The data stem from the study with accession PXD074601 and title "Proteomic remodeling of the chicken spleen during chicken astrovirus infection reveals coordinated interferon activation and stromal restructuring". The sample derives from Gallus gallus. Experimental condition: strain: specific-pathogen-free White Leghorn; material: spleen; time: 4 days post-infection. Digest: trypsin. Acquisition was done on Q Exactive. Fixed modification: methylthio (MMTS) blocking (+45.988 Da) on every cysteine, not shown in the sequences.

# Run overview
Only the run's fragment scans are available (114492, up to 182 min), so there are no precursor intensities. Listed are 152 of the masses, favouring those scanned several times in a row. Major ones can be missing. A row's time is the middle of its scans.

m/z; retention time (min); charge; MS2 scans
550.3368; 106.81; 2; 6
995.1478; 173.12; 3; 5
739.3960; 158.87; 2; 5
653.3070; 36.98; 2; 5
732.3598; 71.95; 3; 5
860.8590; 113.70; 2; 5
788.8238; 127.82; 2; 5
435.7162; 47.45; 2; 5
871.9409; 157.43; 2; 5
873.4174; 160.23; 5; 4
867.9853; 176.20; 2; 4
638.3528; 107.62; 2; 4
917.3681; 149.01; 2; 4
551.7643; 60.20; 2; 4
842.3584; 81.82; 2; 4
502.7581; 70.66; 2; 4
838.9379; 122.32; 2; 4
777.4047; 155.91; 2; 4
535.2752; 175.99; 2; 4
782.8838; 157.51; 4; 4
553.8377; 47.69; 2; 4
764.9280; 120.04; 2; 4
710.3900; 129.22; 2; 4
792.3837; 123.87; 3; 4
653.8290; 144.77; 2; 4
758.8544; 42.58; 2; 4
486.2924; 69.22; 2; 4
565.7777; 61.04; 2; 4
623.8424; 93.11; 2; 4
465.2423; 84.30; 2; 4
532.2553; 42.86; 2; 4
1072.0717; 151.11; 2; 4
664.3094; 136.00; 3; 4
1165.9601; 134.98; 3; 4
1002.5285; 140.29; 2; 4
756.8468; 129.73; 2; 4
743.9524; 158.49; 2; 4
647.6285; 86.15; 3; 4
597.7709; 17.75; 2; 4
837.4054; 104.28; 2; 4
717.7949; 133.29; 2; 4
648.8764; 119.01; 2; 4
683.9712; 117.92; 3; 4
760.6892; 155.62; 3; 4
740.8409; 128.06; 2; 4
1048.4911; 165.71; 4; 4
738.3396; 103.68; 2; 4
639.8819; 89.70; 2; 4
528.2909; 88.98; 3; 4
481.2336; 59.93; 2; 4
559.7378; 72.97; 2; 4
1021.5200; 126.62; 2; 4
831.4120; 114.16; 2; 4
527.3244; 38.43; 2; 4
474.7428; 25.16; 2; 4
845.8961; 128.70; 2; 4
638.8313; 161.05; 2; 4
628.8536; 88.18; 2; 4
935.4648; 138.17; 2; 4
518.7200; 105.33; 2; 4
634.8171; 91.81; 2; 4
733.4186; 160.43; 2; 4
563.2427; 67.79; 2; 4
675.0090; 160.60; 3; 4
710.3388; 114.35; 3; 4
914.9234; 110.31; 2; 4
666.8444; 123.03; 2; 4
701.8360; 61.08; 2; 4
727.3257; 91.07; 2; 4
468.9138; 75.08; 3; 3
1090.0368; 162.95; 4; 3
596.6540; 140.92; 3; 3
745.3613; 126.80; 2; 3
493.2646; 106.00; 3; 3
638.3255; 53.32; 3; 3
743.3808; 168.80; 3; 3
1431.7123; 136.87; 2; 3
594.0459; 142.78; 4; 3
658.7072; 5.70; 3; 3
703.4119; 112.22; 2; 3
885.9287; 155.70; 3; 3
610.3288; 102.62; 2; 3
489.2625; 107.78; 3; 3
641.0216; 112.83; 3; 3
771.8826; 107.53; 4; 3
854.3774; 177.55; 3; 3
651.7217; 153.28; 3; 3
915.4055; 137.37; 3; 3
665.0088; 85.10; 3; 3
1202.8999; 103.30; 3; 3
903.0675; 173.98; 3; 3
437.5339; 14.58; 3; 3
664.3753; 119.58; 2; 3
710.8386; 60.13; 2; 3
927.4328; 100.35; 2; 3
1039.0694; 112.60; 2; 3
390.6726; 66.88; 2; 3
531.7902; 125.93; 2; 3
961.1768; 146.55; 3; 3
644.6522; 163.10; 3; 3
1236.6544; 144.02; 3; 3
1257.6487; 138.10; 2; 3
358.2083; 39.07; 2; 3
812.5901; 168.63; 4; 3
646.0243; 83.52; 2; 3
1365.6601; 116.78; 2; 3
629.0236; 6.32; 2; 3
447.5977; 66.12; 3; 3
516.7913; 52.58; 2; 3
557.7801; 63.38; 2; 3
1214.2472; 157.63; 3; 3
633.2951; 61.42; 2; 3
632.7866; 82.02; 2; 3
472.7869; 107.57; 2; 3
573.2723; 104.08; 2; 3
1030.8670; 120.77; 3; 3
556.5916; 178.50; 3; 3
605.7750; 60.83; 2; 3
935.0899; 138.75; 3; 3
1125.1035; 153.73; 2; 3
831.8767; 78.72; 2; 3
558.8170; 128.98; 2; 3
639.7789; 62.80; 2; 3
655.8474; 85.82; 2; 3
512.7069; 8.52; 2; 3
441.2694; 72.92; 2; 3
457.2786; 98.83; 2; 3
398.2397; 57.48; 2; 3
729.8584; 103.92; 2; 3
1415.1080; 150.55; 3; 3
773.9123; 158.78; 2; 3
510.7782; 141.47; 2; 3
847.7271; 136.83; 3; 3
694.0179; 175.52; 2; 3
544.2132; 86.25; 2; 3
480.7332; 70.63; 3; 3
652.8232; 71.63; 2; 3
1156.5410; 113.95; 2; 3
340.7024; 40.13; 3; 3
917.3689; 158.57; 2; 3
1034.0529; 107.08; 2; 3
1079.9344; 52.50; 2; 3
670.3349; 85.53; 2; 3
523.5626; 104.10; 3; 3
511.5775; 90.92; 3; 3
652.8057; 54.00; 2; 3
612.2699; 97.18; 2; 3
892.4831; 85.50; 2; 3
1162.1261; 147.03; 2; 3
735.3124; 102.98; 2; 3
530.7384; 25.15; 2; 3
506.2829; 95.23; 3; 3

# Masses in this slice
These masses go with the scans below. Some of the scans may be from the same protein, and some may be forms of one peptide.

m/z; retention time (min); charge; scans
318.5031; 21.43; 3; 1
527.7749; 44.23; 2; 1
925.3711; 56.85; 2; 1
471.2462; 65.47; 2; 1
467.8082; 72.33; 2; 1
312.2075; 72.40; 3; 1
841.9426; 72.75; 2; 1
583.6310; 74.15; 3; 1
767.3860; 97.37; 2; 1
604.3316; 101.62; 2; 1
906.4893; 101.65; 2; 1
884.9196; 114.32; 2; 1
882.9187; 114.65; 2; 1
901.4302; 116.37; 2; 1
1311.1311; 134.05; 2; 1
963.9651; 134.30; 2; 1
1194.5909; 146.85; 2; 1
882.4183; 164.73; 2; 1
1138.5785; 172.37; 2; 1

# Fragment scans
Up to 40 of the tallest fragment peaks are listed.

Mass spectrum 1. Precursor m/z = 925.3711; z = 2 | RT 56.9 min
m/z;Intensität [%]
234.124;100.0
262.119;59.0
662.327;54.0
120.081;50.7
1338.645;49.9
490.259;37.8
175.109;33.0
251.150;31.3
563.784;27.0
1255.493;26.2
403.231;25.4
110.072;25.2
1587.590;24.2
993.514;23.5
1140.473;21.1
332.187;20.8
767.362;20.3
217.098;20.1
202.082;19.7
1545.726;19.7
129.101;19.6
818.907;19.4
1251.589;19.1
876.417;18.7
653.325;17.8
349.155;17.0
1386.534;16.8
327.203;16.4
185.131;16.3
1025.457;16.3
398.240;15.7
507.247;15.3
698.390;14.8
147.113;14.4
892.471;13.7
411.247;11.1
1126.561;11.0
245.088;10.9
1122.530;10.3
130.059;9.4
Possible sequences:
* NFSNMDDEENYSAANK with an M+1 precursor (0.98)
From: Centromere/kinetochore protein zw10 homolog (ZW10, Q98TG8)
Peak assignments: 147.113: y1, 332.187: y3, 403.231: y4, 490.259: y5, 653.325: y6, 767.362: y7, 1025.457: y9, 1140.473: y10, 1255.493: y11, 1386.534: y12, 262.119: b2, 349.155: b3, 129.101: y1-H2O, 245.088: b2-NH3, 234.124: a2, 202.082: internal SN, 120.081: Imm-F

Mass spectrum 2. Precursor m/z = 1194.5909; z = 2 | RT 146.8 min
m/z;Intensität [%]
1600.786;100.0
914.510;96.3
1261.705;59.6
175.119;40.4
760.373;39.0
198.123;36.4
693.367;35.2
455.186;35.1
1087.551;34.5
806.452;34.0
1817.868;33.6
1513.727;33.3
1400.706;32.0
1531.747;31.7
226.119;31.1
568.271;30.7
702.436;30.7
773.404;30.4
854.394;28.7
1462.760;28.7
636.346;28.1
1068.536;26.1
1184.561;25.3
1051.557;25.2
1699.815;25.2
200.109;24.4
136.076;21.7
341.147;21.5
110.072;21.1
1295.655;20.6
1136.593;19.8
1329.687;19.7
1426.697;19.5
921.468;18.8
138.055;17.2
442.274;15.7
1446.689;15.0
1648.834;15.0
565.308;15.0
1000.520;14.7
Possible sequences:
* VYEEFAWSNPLHPDIFPGLR with an M+1 precursor (0.90)
From: sphinganine-1-phosphate aldolase (SGPL1, A0A8V0ZCP9)
Peak assignments: 175.119: y1, 442.274: y4, 702.436: y6, 914.510: y8, 1051.557: y9, 1261.705: y11, 1462.760: y13, 1648.834: y14, 110.072: Imm-H, 136.076: Imm-Y

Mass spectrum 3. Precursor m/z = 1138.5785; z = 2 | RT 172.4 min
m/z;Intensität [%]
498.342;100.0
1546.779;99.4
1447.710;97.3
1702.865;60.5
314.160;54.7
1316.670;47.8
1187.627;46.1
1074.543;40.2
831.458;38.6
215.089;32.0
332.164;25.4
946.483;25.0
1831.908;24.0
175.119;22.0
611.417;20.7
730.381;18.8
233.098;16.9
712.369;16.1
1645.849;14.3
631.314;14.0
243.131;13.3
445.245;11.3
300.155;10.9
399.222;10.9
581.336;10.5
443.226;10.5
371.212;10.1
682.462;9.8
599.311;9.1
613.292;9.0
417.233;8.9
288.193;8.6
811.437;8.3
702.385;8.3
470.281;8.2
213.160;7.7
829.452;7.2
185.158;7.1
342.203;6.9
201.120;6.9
Possible sequences: unassigned

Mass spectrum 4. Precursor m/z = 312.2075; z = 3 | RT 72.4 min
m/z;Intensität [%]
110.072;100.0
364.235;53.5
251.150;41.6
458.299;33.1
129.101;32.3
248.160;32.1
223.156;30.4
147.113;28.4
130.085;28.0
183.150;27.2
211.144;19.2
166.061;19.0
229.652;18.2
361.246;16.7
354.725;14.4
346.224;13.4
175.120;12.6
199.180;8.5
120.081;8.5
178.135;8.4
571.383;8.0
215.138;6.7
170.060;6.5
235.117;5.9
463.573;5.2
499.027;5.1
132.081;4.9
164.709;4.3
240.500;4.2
Possible sequences:
* LIHIPLTK (0.99)
From: sphinganine-1-phosphate aldolase (SGPL1, A0A8V0ZCP9)
Peak assignments: 147.113: y1, 248.160: y2, 361.246: y3, 458.299: y4, 229.652: y4++, 571.383: y5, 354.725: y6++, 364.235: b3, 129.101: y1-H2O, 130.085: y1-NH3, 346.224: b3-H2O, 199.180: a2, 183.150: internal IP-CO, 211.144: internal IP, 215.138: internal LT, 223.156: internal IH-CO, 251.150: internal IH, 110.072: Imm-H

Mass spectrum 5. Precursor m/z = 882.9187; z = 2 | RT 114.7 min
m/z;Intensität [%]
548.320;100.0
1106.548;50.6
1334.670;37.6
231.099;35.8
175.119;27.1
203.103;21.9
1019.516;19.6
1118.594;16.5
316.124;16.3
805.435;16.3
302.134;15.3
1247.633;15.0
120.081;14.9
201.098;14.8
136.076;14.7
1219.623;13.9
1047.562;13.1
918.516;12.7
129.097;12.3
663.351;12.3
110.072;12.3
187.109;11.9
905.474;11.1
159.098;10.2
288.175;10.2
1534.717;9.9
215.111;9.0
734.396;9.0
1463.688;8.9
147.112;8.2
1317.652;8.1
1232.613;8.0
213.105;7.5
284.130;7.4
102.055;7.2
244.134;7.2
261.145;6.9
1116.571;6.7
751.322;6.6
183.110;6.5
Possible sequences:
* TEAEDLSNELDPYIR (0.99)
From: Nuclear GTPase, germinal center associated (NUGGC, A0A1L1RPC1)
Peak assignments: 175.119: y1, 548.320: y4, 663.351: y5, 905.474: y7, 1019.516: y8, 1106.548: y9, 1219.623: y10, 1334.670: y11, 1463.688: y12, 1534.717: y13, 231.099: b2, 302.134: b3, 1317.652: y11-NH3, 203.103: a2, 102.055: Imm-E, 136.076: Imm-Y

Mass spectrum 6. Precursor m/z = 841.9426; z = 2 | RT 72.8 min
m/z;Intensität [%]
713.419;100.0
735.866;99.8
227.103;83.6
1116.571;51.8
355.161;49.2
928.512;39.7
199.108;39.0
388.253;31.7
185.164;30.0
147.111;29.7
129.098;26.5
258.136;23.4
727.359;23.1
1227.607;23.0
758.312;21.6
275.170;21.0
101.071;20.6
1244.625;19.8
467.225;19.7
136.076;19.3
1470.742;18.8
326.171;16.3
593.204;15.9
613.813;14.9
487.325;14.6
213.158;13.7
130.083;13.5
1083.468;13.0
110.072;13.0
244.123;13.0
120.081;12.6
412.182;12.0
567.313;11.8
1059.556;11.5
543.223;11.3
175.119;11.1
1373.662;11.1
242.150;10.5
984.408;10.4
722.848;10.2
Possible sequences:
* VLPEQGMSQPEVLQK (0.99)
From: sphinganine-1-phosphate aldolase (SGPL1, A0A8V0ZCP9)
Peak assignments: 147.111: y1, 275.170: y2, 388.253: y3, 487.325: y4, 713.419: y6, 928.512: y8, 1059.556: y9, 1116.571: y10, 1244.625: y11, 1373.662: y12, 1470.742: y13, 735.866: y13++, 213.158: b2, 567.313: b5, 1227.607: y11-NH3, 613.813: y11-H2O++, 727.359: y13-NH3++, 185.164: a2, 199.108: internal PE-CO, 227.103: internal PE, 242.150: internal LQ, 326.171: internal PEV, 355.161: internal PEQ, 412.182: internal PEQG, 543.223: internal PEQGM, 101.071: Imm-Q

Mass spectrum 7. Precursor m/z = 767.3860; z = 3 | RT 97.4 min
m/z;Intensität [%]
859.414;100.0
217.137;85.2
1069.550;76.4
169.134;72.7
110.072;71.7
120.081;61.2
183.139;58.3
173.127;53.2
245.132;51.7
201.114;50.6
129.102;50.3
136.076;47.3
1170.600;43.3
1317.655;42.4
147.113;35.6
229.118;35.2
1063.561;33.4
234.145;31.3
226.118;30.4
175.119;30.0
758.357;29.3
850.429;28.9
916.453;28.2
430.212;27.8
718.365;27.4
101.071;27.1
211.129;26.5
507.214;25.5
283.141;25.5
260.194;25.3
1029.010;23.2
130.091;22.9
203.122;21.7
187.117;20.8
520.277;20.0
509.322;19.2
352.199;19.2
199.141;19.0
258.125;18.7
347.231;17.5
Possible sequences:
* IMVEEGPQVFTPLPEEDKNK (0.90)
From: Centromere/kinetochore protein zw10 homolog (ZW10, Q98TG8)
Peak assignments: 147.113: y1, 859.414: y7, 430.212: y7++, 1069.550: y9, 1170.600: y10, 245.132: b2, 129.102: y1-H2O, 217.137: a2, 283.141: internal GPQ, 101.071: Imm-Q, 120.081: Imm-F

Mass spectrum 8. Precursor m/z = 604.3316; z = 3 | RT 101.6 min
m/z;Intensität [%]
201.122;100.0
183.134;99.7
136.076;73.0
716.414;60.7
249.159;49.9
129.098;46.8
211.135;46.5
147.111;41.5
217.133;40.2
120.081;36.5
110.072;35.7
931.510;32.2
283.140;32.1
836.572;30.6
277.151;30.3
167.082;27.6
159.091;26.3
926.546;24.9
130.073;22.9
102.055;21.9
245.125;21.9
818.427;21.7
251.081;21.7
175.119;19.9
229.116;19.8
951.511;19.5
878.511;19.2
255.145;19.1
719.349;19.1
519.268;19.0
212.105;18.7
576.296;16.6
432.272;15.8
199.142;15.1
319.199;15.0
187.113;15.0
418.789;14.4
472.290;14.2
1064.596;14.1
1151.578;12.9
Possible sequences:
* EVPNAVHLYQLDITAK (0.90)
From: NADH dehydrogenase [ubiquinone] 1 alpha subcomplex subunit 6 (NDUFA6, A0A1D5P4B1)
Peak assignments: 147.111: y1, 319.199: y3, 951.511: y8, 1064.596: y9, 229.116: b2, 1151.578: b10, 576.296: b10++, 102.055: a1, 201.122: a2, 283.140: internal PNA, 519.268: internal PNAVH, 110.072: Imm-H, 136.076: Imm-Y

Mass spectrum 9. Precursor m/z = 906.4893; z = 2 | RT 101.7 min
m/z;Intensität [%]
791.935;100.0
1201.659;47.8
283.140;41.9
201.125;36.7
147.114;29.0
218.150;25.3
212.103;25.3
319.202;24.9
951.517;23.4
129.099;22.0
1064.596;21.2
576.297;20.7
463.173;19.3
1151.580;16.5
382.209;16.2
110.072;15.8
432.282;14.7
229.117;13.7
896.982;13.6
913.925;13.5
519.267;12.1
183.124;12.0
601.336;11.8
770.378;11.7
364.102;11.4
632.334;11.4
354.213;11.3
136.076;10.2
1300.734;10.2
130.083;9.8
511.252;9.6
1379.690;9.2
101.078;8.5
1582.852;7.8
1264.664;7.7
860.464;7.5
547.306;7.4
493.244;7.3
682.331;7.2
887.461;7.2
Possible sequences:
* EVPNAVHLYQLDITAK with an M+1 precursor (0.99)
From: NADH dehydrogenase [ubiquinone] 1 alpha subcomplex subunit 6 (NDUFA6, A0A1D5P4B1)
Peak assignments: 147.114: y1, 218.150: y2, 319.202: y3, 432.282: y4, 547.306: y5, 951.517: y8, 1064.596: y9, 1201.659: y10, 601.336: y10++, 1300.734: y11, 1582.852: y14, 791.935: y14++, 229.117: b2, 511.252: b5, 860.464: b8, 1151.580: b10, 576.297: b10++, 1264.664: b11, 1379.690: b12, 493.244: b5-H2O, 201.125: a2, 896.982: prec-H2O++, 212.103: internal PN, 283.140: internal PNA, 382.209: internal VPNA, 519.267: internal PNAVH, 110.072: Imm-H, 136.076: Imm-Y

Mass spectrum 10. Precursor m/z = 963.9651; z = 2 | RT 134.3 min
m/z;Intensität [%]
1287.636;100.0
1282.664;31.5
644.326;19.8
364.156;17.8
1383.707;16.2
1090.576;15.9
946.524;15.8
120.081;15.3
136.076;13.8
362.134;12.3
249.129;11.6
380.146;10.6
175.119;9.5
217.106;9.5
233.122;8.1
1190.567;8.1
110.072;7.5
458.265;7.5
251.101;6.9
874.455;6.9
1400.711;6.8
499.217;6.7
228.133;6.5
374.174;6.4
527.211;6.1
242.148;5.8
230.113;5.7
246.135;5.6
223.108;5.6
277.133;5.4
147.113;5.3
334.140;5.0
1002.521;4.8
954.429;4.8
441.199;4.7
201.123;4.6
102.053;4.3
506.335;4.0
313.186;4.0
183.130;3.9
Possible sequences:
* YSEFLPGMQSAEELVAR (0.99)
From: Centromere/kinetochore protein zw10 homolog (ZW10, Q98TG8)
Peak assignments: 175.119: y1, 874.455: y8, 1002.521: y9, 1190.567: y11, 1287.636: y12, 644.326: y12++, 1400.711: y13, 251.101: b2, 380.146: b3, 527.211: b4, 1383.707: y13-NH3, 362.134: b3-H2O, 223.108: a2, 499.217: a4, 102.053: Imm-E, 120.081: Imm-F, 136.076: Imm-Y

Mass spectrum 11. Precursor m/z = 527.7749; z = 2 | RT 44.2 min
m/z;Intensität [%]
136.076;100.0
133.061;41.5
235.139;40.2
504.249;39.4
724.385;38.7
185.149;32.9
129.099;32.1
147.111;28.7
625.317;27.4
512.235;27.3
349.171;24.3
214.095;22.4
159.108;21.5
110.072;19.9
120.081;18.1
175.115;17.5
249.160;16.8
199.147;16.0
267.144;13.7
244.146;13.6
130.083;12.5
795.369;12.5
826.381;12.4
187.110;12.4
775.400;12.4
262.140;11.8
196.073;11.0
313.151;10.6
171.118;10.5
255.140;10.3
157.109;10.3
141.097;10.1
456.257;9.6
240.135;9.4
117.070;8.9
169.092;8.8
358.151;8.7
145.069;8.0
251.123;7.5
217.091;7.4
Possible sequences:
* GSSVVLYSDK (0.99)
From: sphinganine-1-phosphate aldolase (SGPL1, A0A8V0ZCP9)
Peak assignments: 147.111: y1, 262.140: y2, 349.171: y3, 512.235: y4, 625.317: y5, 724.385: y6, 313.151: b4-H2O, 775.400: b8-H2O, 136.076: Imm-Y

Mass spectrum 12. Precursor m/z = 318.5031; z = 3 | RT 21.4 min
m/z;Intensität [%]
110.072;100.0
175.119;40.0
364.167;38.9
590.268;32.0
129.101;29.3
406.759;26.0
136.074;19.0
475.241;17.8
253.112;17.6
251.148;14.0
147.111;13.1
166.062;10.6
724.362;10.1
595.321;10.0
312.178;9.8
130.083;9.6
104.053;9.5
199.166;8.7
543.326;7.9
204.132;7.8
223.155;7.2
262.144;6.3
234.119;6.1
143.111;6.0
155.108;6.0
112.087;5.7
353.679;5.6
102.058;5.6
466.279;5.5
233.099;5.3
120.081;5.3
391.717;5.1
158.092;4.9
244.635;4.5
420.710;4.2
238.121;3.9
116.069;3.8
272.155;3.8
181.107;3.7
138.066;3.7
Possible sequences:
* LLHDYHR (0.99)
From: TBC1 domain family member 4 (TBC1D4, A0A8V0X8Z0)
Peak assignments: 175.119: y1, 312.178: y2, 475.241: y3, 238.121: y3++, 590.268: y4, 364.167: y5++, 420.710: y6++, 158.092: y1-NH3, 223.155: internal LH-CO, 251.148: internal LH, 110.072: Imm-H, 112.087: Imm-R-NH3, 136.074: Imm-Y

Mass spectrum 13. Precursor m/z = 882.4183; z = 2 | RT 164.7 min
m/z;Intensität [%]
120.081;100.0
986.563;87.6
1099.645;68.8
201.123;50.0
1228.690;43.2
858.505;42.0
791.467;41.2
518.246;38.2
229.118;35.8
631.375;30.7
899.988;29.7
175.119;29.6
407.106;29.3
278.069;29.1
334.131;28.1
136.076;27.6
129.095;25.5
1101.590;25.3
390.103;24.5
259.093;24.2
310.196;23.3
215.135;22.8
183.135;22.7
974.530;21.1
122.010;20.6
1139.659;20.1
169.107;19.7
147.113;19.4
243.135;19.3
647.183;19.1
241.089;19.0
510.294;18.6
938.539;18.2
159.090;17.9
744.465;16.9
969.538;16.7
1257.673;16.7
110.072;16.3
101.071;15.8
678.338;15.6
Possible sequences:
* EECQEIQNLLETLR (0.99)
From: Nuclear GTPase, germinal center associated (NUGGC, A0A1L1RPC1)
Peak assignments: 175.119: y1, 631.375: y5, 744.465: y6, 858.505: y7, 986.563: y8, 1099.645: y9, 1228.690: y10, 259.093: b2, 969.538: y8-NH3, 647.183: b5-H2O, 407.106: internal ECQ, 101.071: Imm-Q

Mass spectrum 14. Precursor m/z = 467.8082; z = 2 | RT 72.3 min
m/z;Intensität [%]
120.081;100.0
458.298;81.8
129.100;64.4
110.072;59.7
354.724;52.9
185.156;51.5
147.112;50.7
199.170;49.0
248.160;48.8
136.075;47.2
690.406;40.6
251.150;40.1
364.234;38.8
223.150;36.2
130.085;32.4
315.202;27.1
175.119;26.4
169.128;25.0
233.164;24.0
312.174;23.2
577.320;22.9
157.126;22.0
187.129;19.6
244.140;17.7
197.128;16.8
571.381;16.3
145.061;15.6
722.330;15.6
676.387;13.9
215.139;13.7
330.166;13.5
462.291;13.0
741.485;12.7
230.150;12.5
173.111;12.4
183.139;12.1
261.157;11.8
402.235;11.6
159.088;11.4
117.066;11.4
The same neutral mass as scan 4, in a different charge state and at about the same time. The peaks in common include scan 4's b3, y1, y2, y4, y5 and y6++.
Possible sequences:
* LIHIPLTK (0.99)
From: sphinganine-1-phosphate aldolase (SGPL1, A0A8V0ZCP9)
Peak assignments: 147.112: y1, 248.160: y2, 458.298: y4, 571.381: y5, 354.724: y6++, 364.234: b3, 130.085: y1-NH3, 230.150: y2-H2O, 110.072: Imm-H

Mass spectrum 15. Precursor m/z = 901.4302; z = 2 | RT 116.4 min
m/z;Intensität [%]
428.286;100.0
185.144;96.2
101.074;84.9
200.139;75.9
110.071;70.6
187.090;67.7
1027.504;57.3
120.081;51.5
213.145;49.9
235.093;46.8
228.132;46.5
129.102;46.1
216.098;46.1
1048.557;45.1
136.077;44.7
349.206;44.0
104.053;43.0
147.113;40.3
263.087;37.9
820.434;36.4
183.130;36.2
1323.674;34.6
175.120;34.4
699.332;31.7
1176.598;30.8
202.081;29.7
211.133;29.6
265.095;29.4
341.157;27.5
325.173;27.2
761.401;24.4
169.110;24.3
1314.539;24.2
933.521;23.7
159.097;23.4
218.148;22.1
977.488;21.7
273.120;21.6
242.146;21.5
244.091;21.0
Possible sequences:
* MMSQFQDLTEQITTK with an M+1 precursor (0.99)
From: Nuclear GTPase, germinal center associated (NUGGC, A0A1L1RPC1)
Peak assignments: 147.113: y1, 349.206: y3, 820.434: y7, 933.521: y8, 1048.557: y9, 1176.598: y10, 1323.674: y11, 263.087: b2, 129.102: y1-H2O, 235.093: a2, 104.053: Imm-M, 120.081: Imm-F

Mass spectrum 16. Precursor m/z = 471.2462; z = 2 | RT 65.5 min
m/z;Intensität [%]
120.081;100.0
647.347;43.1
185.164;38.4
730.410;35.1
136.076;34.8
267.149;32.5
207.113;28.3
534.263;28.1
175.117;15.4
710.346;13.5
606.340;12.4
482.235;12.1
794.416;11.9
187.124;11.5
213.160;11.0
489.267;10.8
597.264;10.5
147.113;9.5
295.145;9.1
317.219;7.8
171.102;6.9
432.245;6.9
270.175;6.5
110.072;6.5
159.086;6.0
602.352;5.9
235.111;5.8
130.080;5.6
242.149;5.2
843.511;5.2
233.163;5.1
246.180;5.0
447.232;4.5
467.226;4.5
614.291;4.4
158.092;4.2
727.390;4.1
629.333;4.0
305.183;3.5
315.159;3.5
Possible sequences:
* FFATVGGSR (0.65)
From: a variant or close relative of Unconventional myosin-Va (MYO5A, Q02440), if the peptide is right
Peak assignments: 175.117: y1, 647.347: y7, 794.416: y8, 295.145: b2, 467.226: b4, 158.092: y1-NH3, 629.333: y7-H2O, 267.149: a2, 120.081: Imm-F

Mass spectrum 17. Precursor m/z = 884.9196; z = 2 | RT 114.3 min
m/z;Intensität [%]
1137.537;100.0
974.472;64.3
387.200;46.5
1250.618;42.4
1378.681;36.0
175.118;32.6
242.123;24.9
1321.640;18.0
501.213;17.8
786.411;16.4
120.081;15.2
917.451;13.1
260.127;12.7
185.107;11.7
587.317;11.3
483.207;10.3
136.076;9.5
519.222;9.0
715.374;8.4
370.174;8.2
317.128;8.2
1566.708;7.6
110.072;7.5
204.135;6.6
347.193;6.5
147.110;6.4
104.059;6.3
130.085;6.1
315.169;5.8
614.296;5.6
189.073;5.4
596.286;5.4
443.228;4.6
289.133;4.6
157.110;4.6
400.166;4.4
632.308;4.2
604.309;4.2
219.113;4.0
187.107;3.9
Possible sequences:
* TTGMGAIYGMAQSIPDR (0.99)
From: sphinganine-1-phosphate aldolase (SGPL1, A0A8V0ZCP9)
Peak assignments: 175.118: y1, 387.200: y3, 587.317: y5, 715.374: y6, 786.411: y7, 917.451: y8, 974.472: y9, 1137.537: y10, 1250.618: y11, 1378.681: y13, 260.127: b3, 519.222: b6, 632.308: b7, 157.110: y1-H2O, 370.174: y3-NH3, 501.213: b6-H2O, 614.296: b7-H2O, 604.309: a7, 317.128: internal GMGA, 136.076: Imm-Y

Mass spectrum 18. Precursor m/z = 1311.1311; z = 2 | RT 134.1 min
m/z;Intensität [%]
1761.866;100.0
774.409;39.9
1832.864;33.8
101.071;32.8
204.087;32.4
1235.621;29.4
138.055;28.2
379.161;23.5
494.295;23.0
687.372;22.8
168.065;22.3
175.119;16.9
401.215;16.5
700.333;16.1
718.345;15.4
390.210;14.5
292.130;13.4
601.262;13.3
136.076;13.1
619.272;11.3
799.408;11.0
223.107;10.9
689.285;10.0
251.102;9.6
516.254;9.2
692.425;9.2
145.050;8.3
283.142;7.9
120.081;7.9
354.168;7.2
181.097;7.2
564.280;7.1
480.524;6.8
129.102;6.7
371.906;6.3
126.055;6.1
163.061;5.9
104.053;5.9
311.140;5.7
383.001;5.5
Possible sequences:
* SYQYFVAPDWQGGIYASPSIAGSR with an M+1 precursor (0.90)
From: sphinganine-1-phosphate aldolase (SGPL1, A0A8V0ZCP9)
Peak assignments: 175.119: y1, 390.210: y4, 687.372: y7, 774.409: y8, 1235.621: y13, 1761.866: y17, 1832.864: y18, 251.102: b2, 379.161: b3, 689.285: b5, 223.107: a2, 283.142: internal YF-CO, 292.130: internal YQ, 311.140: internal YF, 101.071: Imm-Q, 120.081: Imm-F, 136.076: Imm-Y

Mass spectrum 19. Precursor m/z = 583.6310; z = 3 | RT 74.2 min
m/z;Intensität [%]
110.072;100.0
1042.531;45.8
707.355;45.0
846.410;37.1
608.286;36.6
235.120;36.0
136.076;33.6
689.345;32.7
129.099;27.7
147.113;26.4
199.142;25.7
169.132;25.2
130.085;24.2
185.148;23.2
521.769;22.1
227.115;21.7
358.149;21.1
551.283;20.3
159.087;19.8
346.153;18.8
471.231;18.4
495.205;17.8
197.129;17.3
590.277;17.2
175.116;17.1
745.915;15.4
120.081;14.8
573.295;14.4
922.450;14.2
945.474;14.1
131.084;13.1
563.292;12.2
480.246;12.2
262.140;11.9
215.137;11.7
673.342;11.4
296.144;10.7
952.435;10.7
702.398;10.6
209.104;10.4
Possible sequences:
* HPEMLVPVSAHAAFDK (0.99)
From: sphinganine-1-phosphate aldolase (SGPL1, A0A8V0ZCP9)
Peak assignments: 147.113: y1, 262.140: y2, 480.246: y4, 551.283: y5, 846.410: y8, 945.474: y9, 1042.531: y10, 521.769: y10++, 235.120: b2, 495.205: b4, 608.286: b5, 707.355: b6, 130.085: y1-NH3, 346.153: b3-H2O, 590.277: b5-H2O, 689.345: b6-H2O, 169.132: internal VP-CO, 197.129: internal VP, 209.104: internal AH, 471.231: internal PEML, 563.292: internal PVSAHA, 110.072: Imm-H, 120.081: Imm-F

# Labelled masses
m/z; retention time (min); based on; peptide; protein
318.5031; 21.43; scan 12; LLHDYHR; TBC1D4
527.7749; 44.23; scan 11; GSSVVLYSDK; SGPL1
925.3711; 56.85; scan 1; NFSNMDDEENYSAANK with an M+1 precursor; ZW10
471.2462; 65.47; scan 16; FFATVGGSR (uncertain); a variant or close relative of MYO5A, if the peptide is right
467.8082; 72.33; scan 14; LIHIPLTK; SGPL1
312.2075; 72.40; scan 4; LIHIPLTK; SGPL1
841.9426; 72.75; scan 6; VLPEQGMSQPEVLQK; SGPL1
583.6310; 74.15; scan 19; HPEMLVPVSAHAAFDK; SGPL1
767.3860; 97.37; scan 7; IMVEEGPQVFTPLPEEDKNK; ZW10
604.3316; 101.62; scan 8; EVPNAVHLYQLDITAK; NDUFA6
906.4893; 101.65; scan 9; EVPNAVHLYQLDITAK with an M+1 precursor; NDUFA6
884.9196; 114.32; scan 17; TTGMGAIYGMAQSIPDR; SGPL1
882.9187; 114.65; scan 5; TEAEDLSNELDPYIR; NUGGC
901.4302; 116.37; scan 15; MMSQFQDLTEQITTK with an M+1 precursor; NUGGC
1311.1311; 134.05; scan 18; SYQYFVAPDWQGGIYASPSIAGSR with an M+1 precursor; SGPL1
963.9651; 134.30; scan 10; YSEFLPGMQSAEELVAR; ZW10
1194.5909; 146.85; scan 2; VYEEFAWSNPLHPDIFPGLR with an M+1 precursor; SGPL1
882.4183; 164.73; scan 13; EECQEIQNLLETLR; NUGGC
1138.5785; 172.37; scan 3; unlabelled; -

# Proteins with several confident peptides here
- Scans 1, 7 and 10: 3 peptides of Centromere/kinetochore protein zw10 homolog (ZW10, Q98TG8). These scans cover residues 22-38, 583-598 and 662-681 of its 753 residues.
- Scans 2, 4, 6, 11, 14, 17, 18 and 19: 7 peptides of sphinganine-1-phosphate aldolase (SGPL1, A0A8V0ZCP9). These scans cover residues 142-156, 191-210, 260-275, 284-291, 388-397, 401-424 and 547-563 of its 596 residues.
- Scans 5, 13 and 15: 3 peptides of Nuclear GTPase, germinal center associated (NUGGC, A0A1L1RPC1). These scans cover residues 224-238, 702-716 and 744-757 of its 760 residues.